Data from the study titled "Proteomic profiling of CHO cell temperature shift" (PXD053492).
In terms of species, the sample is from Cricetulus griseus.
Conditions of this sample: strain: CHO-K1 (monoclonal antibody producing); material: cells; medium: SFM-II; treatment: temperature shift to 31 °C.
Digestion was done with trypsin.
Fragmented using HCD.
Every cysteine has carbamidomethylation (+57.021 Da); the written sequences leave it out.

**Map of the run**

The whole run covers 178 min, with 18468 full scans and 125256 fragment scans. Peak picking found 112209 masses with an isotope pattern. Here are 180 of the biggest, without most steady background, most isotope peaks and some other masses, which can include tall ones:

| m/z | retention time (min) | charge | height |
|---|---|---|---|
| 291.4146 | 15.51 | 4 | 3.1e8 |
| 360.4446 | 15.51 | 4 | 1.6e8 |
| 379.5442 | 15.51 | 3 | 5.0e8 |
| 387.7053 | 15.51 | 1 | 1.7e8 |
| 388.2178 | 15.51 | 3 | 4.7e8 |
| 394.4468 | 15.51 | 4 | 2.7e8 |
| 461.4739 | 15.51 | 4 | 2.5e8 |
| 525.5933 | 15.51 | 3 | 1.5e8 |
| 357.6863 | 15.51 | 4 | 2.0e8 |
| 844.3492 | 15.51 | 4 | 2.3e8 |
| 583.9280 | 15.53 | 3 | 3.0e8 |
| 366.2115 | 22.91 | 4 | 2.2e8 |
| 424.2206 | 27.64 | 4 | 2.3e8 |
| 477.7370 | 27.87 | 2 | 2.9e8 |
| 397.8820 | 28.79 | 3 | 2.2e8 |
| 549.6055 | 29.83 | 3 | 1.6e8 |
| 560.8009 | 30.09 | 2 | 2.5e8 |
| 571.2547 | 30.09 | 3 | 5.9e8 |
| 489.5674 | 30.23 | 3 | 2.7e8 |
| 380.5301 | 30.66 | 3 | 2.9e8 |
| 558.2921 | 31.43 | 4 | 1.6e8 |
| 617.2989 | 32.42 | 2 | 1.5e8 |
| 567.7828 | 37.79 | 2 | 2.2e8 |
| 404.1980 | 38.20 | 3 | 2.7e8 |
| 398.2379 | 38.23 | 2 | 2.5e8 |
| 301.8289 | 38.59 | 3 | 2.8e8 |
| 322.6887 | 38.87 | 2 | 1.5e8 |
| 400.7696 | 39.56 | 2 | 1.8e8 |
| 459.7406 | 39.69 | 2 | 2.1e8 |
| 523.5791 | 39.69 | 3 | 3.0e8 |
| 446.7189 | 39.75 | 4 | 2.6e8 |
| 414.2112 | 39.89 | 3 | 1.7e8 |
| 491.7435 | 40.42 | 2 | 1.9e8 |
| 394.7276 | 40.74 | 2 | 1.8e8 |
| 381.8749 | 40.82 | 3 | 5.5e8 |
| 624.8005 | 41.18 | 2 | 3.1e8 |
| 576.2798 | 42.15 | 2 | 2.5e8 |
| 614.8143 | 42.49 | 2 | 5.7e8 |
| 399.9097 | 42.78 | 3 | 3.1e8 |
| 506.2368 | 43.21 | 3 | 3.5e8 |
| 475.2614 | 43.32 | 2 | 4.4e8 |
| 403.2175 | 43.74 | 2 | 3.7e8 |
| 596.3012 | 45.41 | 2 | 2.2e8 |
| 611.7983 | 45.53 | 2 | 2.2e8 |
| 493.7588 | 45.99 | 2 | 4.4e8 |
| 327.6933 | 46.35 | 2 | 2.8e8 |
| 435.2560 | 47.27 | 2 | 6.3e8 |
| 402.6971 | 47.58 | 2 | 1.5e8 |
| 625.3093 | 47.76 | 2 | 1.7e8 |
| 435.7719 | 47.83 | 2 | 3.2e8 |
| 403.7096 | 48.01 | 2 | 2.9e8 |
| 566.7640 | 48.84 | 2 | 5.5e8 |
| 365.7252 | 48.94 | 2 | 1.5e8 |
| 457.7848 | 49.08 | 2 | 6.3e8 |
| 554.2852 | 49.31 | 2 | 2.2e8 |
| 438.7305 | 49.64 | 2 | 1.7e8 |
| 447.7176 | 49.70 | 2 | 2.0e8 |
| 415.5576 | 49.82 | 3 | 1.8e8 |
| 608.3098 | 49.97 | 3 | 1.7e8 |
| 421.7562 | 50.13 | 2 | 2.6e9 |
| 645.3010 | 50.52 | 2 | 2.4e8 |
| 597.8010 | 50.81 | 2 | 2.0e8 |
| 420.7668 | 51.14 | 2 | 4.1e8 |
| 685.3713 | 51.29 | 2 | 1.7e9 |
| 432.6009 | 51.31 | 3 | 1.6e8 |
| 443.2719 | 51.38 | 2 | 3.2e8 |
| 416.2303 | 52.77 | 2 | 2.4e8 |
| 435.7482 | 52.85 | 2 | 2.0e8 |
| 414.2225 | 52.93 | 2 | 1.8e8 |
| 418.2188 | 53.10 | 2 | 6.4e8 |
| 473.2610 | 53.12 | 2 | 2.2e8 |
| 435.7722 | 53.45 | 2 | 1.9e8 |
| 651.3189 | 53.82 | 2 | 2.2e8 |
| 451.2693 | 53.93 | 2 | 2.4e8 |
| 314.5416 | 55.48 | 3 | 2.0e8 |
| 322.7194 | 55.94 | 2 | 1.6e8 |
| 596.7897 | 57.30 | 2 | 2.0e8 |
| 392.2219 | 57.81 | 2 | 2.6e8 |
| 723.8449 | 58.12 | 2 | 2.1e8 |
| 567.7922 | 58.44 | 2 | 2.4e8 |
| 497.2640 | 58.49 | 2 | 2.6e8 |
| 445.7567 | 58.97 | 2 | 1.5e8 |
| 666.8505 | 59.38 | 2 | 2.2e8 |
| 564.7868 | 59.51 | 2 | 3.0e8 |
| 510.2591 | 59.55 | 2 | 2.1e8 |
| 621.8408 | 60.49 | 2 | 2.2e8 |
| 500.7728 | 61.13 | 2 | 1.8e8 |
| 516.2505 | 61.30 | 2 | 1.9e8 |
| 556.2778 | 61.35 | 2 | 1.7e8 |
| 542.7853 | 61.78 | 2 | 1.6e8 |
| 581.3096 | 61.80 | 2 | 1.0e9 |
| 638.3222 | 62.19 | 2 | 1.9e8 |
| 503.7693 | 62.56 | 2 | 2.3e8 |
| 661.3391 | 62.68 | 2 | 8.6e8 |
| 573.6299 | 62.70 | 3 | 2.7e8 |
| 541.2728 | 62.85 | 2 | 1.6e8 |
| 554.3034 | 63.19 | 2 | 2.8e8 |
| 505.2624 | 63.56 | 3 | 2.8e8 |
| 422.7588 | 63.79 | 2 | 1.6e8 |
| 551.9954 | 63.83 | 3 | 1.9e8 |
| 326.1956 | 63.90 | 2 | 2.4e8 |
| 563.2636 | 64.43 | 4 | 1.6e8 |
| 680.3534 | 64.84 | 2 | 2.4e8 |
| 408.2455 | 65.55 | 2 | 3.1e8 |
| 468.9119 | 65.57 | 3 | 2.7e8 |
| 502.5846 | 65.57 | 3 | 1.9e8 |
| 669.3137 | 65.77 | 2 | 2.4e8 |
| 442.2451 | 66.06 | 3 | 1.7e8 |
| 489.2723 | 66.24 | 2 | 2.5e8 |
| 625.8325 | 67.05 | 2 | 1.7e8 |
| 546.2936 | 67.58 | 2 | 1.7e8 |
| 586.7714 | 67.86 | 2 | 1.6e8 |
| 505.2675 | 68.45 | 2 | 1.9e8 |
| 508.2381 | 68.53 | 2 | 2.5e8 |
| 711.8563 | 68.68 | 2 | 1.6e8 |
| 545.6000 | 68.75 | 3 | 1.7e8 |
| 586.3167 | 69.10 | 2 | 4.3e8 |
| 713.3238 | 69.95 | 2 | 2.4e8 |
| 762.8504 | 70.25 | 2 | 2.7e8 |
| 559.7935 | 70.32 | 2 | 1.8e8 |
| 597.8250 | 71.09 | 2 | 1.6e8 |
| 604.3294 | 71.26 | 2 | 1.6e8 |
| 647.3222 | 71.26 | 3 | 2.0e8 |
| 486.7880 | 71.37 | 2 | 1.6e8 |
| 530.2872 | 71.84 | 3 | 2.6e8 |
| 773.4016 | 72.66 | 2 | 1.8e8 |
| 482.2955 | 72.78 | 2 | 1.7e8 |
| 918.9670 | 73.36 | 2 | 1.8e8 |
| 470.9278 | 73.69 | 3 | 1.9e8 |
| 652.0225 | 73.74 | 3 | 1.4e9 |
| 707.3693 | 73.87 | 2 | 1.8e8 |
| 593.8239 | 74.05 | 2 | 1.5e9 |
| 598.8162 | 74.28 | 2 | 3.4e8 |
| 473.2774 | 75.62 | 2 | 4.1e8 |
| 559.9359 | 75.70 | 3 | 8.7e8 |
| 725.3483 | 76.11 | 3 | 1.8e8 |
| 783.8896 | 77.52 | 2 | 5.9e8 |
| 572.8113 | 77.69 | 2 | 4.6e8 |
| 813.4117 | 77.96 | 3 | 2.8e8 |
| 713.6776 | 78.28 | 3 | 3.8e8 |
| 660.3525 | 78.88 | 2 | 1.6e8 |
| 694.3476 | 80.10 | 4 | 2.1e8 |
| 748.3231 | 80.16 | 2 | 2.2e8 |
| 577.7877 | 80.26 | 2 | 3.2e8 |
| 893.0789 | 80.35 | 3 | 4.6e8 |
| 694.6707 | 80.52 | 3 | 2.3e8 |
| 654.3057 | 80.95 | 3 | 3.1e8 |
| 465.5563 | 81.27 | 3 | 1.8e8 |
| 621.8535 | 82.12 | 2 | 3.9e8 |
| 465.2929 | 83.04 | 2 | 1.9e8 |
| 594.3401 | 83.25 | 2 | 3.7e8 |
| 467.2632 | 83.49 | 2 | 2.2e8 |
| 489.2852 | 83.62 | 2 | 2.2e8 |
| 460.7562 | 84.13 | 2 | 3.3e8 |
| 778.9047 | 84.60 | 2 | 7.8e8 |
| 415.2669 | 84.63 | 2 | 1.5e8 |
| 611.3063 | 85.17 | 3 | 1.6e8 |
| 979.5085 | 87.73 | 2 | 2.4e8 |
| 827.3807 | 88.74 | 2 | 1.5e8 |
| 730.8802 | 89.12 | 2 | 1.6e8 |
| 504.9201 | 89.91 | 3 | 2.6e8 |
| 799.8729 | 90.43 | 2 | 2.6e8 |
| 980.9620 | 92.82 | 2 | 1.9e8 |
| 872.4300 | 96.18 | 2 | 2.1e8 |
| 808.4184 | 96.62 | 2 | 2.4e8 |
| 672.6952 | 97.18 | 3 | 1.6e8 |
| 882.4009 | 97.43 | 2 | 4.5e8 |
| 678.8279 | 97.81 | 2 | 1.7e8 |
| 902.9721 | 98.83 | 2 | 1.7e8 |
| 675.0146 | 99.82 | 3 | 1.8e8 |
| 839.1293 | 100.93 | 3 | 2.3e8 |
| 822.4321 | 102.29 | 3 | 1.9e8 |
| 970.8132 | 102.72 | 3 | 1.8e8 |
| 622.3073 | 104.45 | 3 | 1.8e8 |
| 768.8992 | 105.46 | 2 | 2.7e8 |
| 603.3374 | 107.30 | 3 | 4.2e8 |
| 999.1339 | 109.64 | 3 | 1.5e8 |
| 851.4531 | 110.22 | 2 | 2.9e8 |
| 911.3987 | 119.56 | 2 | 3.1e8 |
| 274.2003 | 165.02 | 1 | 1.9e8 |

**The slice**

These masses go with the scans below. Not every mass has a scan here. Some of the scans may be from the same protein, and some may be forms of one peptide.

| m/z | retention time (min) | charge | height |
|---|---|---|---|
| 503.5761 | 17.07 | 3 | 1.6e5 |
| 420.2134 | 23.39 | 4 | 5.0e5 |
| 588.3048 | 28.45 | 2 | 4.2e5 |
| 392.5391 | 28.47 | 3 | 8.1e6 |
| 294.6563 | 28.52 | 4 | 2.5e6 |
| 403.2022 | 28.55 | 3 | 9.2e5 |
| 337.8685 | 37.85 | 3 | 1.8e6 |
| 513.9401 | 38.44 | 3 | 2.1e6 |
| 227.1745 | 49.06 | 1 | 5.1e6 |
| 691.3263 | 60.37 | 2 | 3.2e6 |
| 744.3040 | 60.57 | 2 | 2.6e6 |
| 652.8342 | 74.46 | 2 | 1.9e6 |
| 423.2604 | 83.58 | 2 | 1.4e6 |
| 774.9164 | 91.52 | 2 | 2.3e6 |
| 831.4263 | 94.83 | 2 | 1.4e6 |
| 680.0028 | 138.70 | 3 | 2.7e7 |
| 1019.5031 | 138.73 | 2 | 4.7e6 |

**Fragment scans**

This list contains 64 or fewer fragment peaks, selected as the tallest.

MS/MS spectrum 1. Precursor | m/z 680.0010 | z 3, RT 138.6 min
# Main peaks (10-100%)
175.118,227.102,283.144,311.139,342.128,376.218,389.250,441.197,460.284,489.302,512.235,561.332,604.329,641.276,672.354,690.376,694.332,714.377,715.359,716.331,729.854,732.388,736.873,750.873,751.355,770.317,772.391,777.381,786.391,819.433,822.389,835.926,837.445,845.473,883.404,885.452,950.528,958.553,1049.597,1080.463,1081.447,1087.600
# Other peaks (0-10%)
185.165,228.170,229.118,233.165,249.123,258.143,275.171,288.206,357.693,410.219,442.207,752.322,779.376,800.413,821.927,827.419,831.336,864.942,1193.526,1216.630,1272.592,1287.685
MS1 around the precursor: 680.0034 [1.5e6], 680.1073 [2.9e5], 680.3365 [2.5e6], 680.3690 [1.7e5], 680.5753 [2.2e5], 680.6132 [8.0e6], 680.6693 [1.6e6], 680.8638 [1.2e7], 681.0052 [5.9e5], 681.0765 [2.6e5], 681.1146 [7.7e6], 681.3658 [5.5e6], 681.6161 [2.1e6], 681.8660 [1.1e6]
Proposed sequence: FYPEDVAEELIQDITQK [confident, 99%]
Assigned peaks: y2 = 275.171, y3 = 376.218, y4 = 489.302, y5 = 604.329, y6 = 732.388, y7 = 845.473, y8 = 958.553, y9 = 1087.600, y10 = 1216.630, y11 = 1287.685, b2 = 311.139, b9 = 1080.463, b10 = 1193.526, y2-17 = 258.143, y6-18 = 714.377, y6-17 = 715.359, y6-18(2+) = 357.693, a2 = 283.144, PED internal = 342.128, PEDV internal = 441.197, PEDVA internal = 512.235, PEDVAE internal = 641.276
Likely interfering peptide: VKEDEDDKTVLDLAVVLFETATLR [z=4] - y1 = 175.118, b2 = 228.170, y3 = 389.250, y4 = 460.284, y5 = 561.332, y6 = 690.376, b7 = 831.336, y7 = 837.445, y8 = 950.528, y9 = 1049.597

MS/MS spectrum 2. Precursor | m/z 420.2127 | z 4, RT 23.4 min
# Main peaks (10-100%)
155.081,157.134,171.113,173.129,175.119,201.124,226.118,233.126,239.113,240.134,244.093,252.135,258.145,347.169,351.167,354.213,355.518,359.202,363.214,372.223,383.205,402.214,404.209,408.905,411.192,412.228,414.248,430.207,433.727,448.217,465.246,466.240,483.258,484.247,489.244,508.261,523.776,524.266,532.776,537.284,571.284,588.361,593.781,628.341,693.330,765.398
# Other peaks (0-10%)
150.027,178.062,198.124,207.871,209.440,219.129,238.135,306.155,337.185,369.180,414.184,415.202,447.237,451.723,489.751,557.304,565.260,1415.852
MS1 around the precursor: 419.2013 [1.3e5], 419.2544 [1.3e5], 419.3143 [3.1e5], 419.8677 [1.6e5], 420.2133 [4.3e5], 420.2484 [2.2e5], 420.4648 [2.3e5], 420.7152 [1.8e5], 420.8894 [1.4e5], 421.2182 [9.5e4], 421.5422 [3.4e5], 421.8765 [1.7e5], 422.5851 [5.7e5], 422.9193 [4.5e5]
Proposed sequence: EKPQMPTTHAGQPQK [confident, 99%]
Assigned peaks: y3 = 372.223, y5 = 557.304, y6 = 628.341, y7 = 765.398, y7(2+) = 383.205, y8(2+) = 433.727, y9(2+) = 484.247, y10(2+) = 532.776, y10(3+) = 355.518, b2 = 258.145, b4 = 483.258, y3-18 = 354.213, y10-18(2+) = 523.776, y10-17(2+) = 524.266, b2-18 = 240.134, b3-18 = 337.185, b4-18 = 465.246, b4-18(2+) = 233.126, b6-18 = 693.330, b6-18(2+) = 347.169, b8-18(2+) = 448.217, PQ-28 internal = 198.124, PQ internal = 226.118, TH internal = 239.113

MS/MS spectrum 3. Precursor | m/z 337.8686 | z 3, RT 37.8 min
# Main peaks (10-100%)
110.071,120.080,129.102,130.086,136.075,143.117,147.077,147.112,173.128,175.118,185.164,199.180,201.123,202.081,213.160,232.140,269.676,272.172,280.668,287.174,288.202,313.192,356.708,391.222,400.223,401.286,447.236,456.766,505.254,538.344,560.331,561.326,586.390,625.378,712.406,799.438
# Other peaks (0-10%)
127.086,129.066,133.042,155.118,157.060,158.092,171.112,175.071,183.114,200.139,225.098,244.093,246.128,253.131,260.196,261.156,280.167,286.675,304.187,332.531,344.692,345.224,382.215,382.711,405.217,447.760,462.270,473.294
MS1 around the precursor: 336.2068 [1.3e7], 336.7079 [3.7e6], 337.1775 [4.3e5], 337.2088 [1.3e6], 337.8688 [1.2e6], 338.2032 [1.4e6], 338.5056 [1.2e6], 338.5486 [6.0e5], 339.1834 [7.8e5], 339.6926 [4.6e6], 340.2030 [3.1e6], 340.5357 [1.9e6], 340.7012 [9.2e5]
Proposed sequence: VLSSSHLLR [confident, 99%]
Assigned peaks: y1 = 175.118, y2 = 288.202, y3 = 401.286, y4 = 538.344, y4(2+) = 269.676, y5 = 625.378, y5(2+) = 313.192, y6 = 712.406, y6(2+) = 356.708, y7 = 799.438, y7(2+) = 400.223, y8(2+) = 456.766, b2 = 213.160, y1-17 = 158.092, y5-18(2+) = 304.187, y7-18(2+) = 391.222, y8-18(2+) = 447.760, a2 = 185.164, SS-28 internal = 147.077, SS-18 internal = 157.060, LS-28 internal = 173.128, SS internal = 175.071, LS-18 internal = 183.114, LS internal = 201.123, SH internal = 225.098, immonium H = 110.071

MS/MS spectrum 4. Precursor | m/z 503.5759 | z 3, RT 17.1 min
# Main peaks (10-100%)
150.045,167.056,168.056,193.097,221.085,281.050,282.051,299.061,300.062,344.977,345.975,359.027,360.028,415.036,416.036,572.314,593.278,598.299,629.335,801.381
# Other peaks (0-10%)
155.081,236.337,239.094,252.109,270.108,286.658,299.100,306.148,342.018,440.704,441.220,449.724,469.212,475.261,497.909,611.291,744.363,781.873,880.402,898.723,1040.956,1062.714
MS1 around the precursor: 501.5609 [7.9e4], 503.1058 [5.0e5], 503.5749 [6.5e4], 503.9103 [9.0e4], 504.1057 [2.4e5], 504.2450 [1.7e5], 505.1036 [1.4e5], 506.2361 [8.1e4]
Proposed sequence: HRESTPGDGPSVNR [fairly confident, 90%]
Assigned peaks: y4 = 475.261, y5 = 572.314, y5(2+) = 286.658, y6 = 629.335, y7 = 744.363, y8 = 801.381, y9(2+) = 449.724, b5 = 611.291, b5(2+) = 306.148, b8 = 880.402, b8(2+) = 440.704, b9(2+) = 469.212, b5-18 = 593.278, parent-17(3+) = 497.909

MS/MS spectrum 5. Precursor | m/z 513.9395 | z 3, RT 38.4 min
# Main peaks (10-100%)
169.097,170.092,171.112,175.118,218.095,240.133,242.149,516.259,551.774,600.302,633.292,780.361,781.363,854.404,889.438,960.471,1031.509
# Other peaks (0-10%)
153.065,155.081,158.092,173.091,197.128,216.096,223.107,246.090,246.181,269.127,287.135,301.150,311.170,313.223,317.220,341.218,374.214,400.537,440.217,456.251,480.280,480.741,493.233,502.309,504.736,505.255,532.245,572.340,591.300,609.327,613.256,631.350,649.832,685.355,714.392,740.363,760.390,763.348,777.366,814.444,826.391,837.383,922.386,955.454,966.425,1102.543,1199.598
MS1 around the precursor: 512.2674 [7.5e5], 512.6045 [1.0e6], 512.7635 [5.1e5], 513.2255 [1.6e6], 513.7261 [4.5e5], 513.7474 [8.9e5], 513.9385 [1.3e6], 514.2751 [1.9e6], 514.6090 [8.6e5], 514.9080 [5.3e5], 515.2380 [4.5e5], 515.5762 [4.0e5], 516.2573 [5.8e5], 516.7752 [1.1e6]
Proposed sequence: AVAVPAAAEEEKQAR [confident, 99%]
Assigned peaks: y1 = 175.118, y3 = 374.214, y4 = 502.309, y5 = 631.350, y6 = 760.390, y7 = 889.438, y8 = 960.471, y8(2+) = 480.741, y9 = 1031.509, y9(2+) = 516.259, y10 = 1102.543, y10(2+) = 551.774, y11 = 1199.598, y11(2+) = 600.302, y12(2+) = 649.832, y13(2+) = 685.355, b2 = 171.112, b3 = 242.149, b4 = 341.218, y1-17 = 158.092, y11-18(2+) = 591.300, a4 = 313.223, PA internal = 169.097, VP internal = 197.128, PAA internal = 240.133, PAAA internal = 311.170

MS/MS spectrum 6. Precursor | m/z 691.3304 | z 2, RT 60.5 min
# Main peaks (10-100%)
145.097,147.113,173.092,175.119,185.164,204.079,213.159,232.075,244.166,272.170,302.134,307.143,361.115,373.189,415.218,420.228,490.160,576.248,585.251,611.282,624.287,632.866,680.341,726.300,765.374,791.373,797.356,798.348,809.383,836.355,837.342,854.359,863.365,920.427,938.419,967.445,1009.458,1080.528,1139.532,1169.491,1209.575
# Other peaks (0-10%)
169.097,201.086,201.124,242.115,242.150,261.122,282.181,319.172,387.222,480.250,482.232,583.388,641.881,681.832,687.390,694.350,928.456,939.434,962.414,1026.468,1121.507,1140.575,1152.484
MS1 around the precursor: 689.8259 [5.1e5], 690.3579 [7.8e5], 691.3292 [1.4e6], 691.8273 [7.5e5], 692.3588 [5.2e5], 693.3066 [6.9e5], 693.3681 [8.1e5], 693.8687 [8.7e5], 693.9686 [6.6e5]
Proposed sequence: TAELLQDEYSGR [confident, 99%]
Assigned peaks: y1 = 175.119, y3 = 319.172, y4 = 482.232, y5 = 611.282, y6 = 726.300, y7 = 854.359, y8 = 967.445, y9 = 1080.528, y10 = 1209.575, b2 = 173.092, b3 = 302.134, b4 = 415.218, y7-18 = 836.355, y7-17 = 837.342, a2 = 145.097, a4 = 387.222

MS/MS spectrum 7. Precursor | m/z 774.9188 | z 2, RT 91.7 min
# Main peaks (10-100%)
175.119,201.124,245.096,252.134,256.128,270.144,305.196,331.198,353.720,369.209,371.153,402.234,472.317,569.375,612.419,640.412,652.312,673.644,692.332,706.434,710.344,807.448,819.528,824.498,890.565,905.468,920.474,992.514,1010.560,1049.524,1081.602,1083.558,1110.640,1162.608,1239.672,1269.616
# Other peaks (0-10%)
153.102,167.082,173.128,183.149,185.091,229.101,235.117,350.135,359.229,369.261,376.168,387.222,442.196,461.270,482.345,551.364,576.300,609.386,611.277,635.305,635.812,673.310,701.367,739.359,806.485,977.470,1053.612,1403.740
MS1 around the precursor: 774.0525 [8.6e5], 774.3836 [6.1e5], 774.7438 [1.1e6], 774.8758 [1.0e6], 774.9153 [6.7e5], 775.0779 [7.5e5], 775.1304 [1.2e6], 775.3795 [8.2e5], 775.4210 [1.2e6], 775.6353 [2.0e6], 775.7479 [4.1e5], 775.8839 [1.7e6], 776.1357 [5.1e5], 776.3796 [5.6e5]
Proposed sequence: LSSVLGSGFGELAPSK [fairly confident, 90%]
Assigned peaks: y3 = 331.198, y4 = 402.234, y10 = 992.514, y11 = 1049.524, y12 = 1162.608, b2 = 201.124, b4 = 387.222, b10 = 905.468, b3-18 = 270.144, b4-18 = 369.209, a2 = 173.128, a4 = 359.229

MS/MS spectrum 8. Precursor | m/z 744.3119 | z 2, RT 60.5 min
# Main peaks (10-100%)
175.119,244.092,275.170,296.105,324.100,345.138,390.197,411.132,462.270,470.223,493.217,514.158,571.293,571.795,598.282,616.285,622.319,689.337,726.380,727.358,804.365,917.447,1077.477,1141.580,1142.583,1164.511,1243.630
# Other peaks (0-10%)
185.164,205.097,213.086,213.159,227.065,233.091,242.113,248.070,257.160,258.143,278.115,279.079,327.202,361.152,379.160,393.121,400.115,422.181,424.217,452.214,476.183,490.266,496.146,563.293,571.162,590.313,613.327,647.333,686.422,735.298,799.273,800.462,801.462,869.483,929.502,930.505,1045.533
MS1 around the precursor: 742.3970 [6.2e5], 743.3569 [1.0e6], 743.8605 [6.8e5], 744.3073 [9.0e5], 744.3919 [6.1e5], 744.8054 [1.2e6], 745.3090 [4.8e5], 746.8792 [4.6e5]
Proposed sequence: CYSCLDPVASCR [fairly confident, 90%]
Assigned peaks: y1 = 175.119, y3 = 422.181, y4 = 493.217, y6 = 689.337, y7 = 804.365, y8 = 917.447, y9 = 1077.477, y10 = 1164.511, b2 = 324.100, b3 = 411.132, b4 = 571.162, b6 = 799.273, b3-18 = 393.121, a2 = 296.105, parent-18(2+) = 735.298, DP internal = 213.086, SC internal = 248.070, VAS internal = 258.143, SCL internal = 361.152, SCLD internal = 476.183
Likely interfering peptide: DQTPDENAEVIVR [z=2] - b2 = 244.092, b3 = 345.138, y6 = 686.422, y7 = 800.462, y8 = 929.502, y10 = 1141.580

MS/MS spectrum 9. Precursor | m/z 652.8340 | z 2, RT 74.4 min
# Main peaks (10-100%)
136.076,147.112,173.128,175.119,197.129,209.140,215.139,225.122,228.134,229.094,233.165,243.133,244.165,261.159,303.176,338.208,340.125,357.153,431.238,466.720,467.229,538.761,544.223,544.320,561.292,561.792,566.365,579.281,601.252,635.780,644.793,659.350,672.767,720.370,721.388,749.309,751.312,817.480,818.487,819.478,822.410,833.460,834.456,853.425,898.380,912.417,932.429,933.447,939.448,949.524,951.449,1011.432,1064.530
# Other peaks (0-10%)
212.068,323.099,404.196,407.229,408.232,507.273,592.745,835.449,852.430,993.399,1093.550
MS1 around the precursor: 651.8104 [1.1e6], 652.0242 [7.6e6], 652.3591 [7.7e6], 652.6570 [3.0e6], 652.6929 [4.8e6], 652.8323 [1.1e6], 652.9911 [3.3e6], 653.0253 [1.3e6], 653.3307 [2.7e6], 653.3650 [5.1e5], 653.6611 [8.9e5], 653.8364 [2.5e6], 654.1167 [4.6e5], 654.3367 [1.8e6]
Proposed sequence: NNQMPISLYPK [fairly confident, 90%]
Assigned peaks: y1 = 147.112, y2 = 244.165, y3 = 407.229, y7 = 817.480, b2 = 229.094, b3 = 357.153, b2-17 = 212.068, b3-17 = 340.125, immonium Y = 136.076

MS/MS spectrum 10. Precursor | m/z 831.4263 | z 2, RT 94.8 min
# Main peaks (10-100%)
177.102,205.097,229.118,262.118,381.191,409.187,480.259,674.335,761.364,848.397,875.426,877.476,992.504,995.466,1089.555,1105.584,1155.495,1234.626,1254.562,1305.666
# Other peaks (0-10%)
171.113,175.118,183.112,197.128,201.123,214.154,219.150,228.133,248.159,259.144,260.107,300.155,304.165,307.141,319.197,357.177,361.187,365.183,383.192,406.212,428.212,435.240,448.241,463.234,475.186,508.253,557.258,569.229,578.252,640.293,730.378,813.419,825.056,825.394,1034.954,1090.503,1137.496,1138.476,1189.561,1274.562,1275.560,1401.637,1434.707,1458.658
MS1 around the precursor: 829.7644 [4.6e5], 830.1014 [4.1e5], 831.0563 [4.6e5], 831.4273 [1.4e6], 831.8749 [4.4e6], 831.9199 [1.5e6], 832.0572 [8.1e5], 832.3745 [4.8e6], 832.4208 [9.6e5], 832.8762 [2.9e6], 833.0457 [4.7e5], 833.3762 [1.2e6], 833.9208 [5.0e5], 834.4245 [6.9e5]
Proposed sequence: GAVEAELDPVEYTLR [fairly confident, 90%]
Assigned peaks: y1 = 175.118, y7 = 877.476, y8 = 992.504, y9 = 1105.584, y10 = 1234.626, y11 = 1305.666, y12 = 1434.707, b3 = 228.133, b4 = 357.177, b5 = 428.212, b6 = 557.258
Likely interfering peptide: GFGFVCFSSPEEATK [z=2] - b2 = 205.097, y2 = 248.159, b3 = 262.118, y3 = 319.197, b4 = 409.187, y4 = 448.241, b5 = 508.253, y6 = 674.335, y7 = 761.364, y8 = 848.397, y9 = 995.466, y10 = 1155.495, y11 = 1254.562, y12 = 1401.637, y13 = 1458.658

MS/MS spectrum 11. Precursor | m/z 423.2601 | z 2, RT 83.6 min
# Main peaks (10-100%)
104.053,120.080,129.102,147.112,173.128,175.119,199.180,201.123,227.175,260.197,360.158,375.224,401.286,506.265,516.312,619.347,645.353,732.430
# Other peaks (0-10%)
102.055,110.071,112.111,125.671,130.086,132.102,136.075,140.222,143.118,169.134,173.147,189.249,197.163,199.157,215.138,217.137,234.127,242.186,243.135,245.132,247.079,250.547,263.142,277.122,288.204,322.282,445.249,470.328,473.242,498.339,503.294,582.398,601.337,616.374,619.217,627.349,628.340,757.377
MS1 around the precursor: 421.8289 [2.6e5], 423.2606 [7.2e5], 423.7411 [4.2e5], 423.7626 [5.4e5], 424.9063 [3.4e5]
Proposed sequence: LILMDLK [confident, 99%]
Assigned peaks: y1 = 147.112, y2 = 260.197, y3 = 375.224, y4 = 506.265, y5 = 619.347, y6 = 732.430, b2 = 227.175, y1-18 = 129.102, y1-17 = 130.086, y2-18 = 242.186, y5-18 = 601.337, a2 = 199.180, LM-28 internal = 217.137, LM internal = 245.132, LMD internal = 360.158, ILMD internal = 473.242, immonium M = 104.053

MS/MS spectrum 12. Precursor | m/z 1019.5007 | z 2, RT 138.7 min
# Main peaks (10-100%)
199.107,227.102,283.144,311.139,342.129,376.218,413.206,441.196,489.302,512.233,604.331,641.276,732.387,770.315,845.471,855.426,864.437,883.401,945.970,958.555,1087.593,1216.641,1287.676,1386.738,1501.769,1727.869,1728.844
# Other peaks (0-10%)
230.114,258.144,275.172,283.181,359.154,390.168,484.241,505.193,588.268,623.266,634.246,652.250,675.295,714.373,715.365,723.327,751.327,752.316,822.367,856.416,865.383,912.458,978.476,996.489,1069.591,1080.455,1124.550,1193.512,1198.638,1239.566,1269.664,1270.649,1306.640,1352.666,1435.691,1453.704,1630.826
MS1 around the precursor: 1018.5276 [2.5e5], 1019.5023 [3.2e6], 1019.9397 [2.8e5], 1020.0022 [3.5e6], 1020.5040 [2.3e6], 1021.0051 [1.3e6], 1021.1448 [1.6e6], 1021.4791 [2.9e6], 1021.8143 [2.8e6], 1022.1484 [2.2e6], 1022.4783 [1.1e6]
Same neutral mass as scan 1, in a different charge state and at about the same time. Recurring here: scan 1's y4, y5, y6, y7, y8, y9, y10 and y11.
Proposed sequence: FYPEDVAEELIQDITQK [confident, 99%]
Assigned peaks: y2 = 275.172, y3 = 376.218, y4 = 489.302, y5 = 604.331, y6 = 732.387, y7 = 845.471, y8 = 958.555, y9 = 1087.593, y10 = 1216.641, y11 = 1287.676, y12 = 1386.738, y13 = 1501.769, y14 = 1630.826, y15 = 1727.869, y15(2+) = 864.437, y16(2+) = 945.970, b2 = 311.139, b6 = 751.327, b7 = 822.367, b9 = 1080.455, y2-17 = 258.144, y6-18 = 714.373, y6-17 = 715.365, y9-18 = 1069.591, y10-18 = 1198.638, y11-18 = 1269.664, y11-17 = 1270.649, y15-18(2+) = 855.426, b5-18 = 634.246, a2 = 283.144, PE-28 internal = 199.107, PE internal = 227.102, TQ internal = 230.114, PED internal = 342.129, YPE internal = 390.168, PEDV internal = 441.196, YPED internal = 505.193, PEDVA internal = 512.233, PEDVAE internal = 641.276

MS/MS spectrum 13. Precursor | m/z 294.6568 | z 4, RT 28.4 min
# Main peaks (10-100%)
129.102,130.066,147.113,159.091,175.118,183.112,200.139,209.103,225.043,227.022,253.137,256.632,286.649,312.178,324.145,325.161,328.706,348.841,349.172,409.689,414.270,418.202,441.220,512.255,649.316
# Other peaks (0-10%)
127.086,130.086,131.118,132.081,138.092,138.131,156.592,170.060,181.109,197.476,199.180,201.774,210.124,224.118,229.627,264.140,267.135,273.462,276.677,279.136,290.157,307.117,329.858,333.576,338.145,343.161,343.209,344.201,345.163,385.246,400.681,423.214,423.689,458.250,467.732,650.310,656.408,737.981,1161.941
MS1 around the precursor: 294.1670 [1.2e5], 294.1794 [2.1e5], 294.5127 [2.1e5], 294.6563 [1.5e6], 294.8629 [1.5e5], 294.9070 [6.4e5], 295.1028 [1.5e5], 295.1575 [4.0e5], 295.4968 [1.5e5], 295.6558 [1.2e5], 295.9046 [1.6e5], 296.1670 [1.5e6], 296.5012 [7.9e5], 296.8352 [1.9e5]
Proposed sequence: IQVWHAEHR [confident, 99%]
Assigned peaks: y1 = 175.118, y2 = 312.178, y2(2+) = 156.592, y3 = 441.220, y4 = 512.255, y4(2+) = 256.632, y5 = 649.316, y5(2+) = 325.161, y6(2+) = 418.202, y6(3+) = 279.136, y7(2+) = 467.732, y3-18 = 423.214, y6-17(2+) = 409.689, parent-18(4+) = 290.157, HAE internal = 338.145, immonium W = 159.091

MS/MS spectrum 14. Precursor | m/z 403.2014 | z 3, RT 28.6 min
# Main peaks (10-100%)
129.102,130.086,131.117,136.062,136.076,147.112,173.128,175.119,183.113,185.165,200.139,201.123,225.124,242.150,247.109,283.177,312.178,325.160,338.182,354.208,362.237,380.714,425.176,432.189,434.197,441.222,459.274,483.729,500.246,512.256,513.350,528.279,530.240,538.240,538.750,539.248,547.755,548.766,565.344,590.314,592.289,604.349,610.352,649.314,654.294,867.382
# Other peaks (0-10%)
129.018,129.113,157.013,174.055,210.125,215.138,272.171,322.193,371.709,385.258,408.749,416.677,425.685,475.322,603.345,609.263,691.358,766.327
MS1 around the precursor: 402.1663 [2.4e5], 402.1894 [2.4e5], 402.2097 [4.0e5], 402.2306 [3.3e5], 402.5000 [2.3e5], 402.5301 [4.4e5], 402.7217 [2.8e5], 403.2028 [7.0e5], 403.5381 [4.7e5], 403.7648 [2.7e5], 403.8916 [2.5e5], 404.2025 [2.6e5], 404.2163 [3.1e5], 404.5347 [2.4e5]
Against scan 13, the neutral mass is about 31.98 Da heavier. Recurring here: that scan's y1, y2, y3, y4, y5 and y5(2+). Moved by the same mass, divided by the ion's charge: scan 13's y6(2+) to 434.197, y7(2+) to 483.729.
Proposed sequence: IQVW(diox)HAEHR [fairly confident, 90%]
Assigned peaks: y1 = 175.119, y2 = 312.178, y3 = 441.222, y4 = 512.256, y5 = 649.314, y5(2+) = 325.160, y6 = 867.382, y6(2+) = 434.197, y7(2+) = 483.729, y8(2+) = 547.755, b2 = 242.150, y6-17(2+) = 425.685, y8-18(2+) = 538.750, y8-17(2+) = 539.248, b2-17 = 225.124, immonium R = 129.113

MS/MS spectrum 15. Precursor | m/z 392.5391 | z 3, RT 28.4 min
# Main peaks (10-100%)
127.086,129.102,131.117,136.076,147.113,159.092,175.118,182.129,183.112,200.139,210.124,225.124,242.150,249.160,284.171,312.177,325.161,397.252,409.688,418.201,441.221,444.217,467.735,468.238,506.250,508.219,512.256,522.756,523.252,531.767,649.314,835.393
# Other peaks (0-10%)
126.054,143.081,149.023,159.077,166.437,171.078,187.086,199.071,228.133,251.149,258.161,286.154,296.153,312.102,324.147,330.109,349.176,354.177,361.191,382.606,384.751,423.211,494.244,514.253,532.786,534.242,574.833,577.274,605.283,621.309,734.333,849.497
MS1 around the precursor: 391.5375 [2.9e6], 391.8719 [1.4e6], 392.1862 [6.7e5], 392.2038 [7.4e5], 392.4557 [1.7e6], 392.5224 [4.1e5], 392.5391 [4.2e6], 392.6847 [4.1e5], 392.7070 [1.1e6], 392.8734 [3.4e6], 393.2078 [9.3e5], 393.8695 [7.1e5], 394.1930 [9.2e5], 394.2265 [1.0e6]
Same neutral mass as scan 13, in a different charge state and at about the same time. Shared peaks include scan 13's y1, y2, y3, y4, y5, y5(2+), y6(2+) and y7(2+).
Proposed sequence: IQVWHAEHR [confident, 99%]
Assigned peaks: y1 = 175.118, y2 = 312.177, y3 = 441.221, y4 = 512.256, y5 = 649.314, y5(2+) = 325.161, y6 = 835.393, y6(2+) = 418.201, y7(2+) = 467.735, y8(2+) = 531.767, b2 = 242.150, y3-18 = 423.211, y4-18 = 494.244, y6-17(2+) = 409.688, y8-18(2+) = 522.756, y8-17(2+) = 523.252, b2-17 = 225.124, QV-28 internal = 200.139, QV internal = 228.133, VW-28 internal = 258.161, VW internal = 286.154, WH-28 internal = 296.153, WH internal = 324.147, immonium W = 159.092, y7(2+) iso1 = 468.238

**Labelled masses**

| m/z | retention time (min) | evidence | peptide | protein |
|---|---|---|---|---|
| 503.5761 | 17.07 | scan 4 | HRESTPGDGPSVNR | Ubap2 |
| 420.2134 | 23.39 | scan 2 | EKPQMPTTHAGQPQK | Ubap2 |
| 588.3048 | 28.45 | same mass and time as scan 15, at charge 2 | IQVWHAEHR | Ezrin (A0A8C2MVS7) |
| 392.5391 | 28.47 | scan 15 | IQVWHAEHR | Ezrin (A0A8C2MVS7) |
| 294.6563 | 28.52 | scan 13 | IQVWHAEHR | Ezrin (A0A8C2MVS7) |
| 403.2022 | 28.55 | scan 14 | IQVW(diox)HAEHR | Ezrin (A0A8C2MVS7) |
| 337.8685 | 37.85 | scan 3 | VLSSSHLLR | Msto1 |
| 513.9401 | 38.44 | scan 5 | AVAVPAAAEEEKQAR | Slc7a5 |
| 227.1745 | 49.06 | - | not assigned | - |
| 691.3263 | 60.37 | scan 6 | TAELLQDEYSGR | Msto1 |
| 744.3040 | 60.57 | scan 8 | CYSCLDPVASCR | Cd59 |
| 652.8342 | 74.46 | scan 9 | NNQMPISLYPK | Ubap2 |
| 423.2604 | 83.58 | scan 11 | LILMDLK | Msto1 |
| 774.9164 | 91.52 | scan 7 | LSSVLGSGFGELAPSK | Ubap2 |
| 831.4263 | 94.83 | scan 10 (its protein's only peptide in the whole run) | GAVEAELDPVEYTLR | Pop7 (rests on one peptide) |
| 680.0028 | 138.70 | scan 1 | FYPEDVAEELIQDITQK | Ezrin (A0A8C2MVS7) |
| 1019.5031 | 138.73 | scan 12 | FYPEDVAEELIQDITQK | Ezrin (A0A8C2MVS7) |

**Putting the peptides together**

- Scans 1, 12, 13, 14 and 15: 2 peptides of Ezrin (A0A8C2MVS7). These scans cover residues 89-105 and 177-185 of its 591 residues.
- Scans 2, 4, 7 and 9: 4 peptides of Ubiquitin-associated protein 2 (Ubap2, A0A8C2MDT5). These scans cover residues 15-29, 352-367, 465-478 and 558-568 of its 1125 residues.
- Scans 3, 6 and 11: 3 peptides of Protein misato homolog 1 (Msto1, A0A9J7F651). These scans cover residues 89-95, 250-261 and 466-474 of its 575 residues.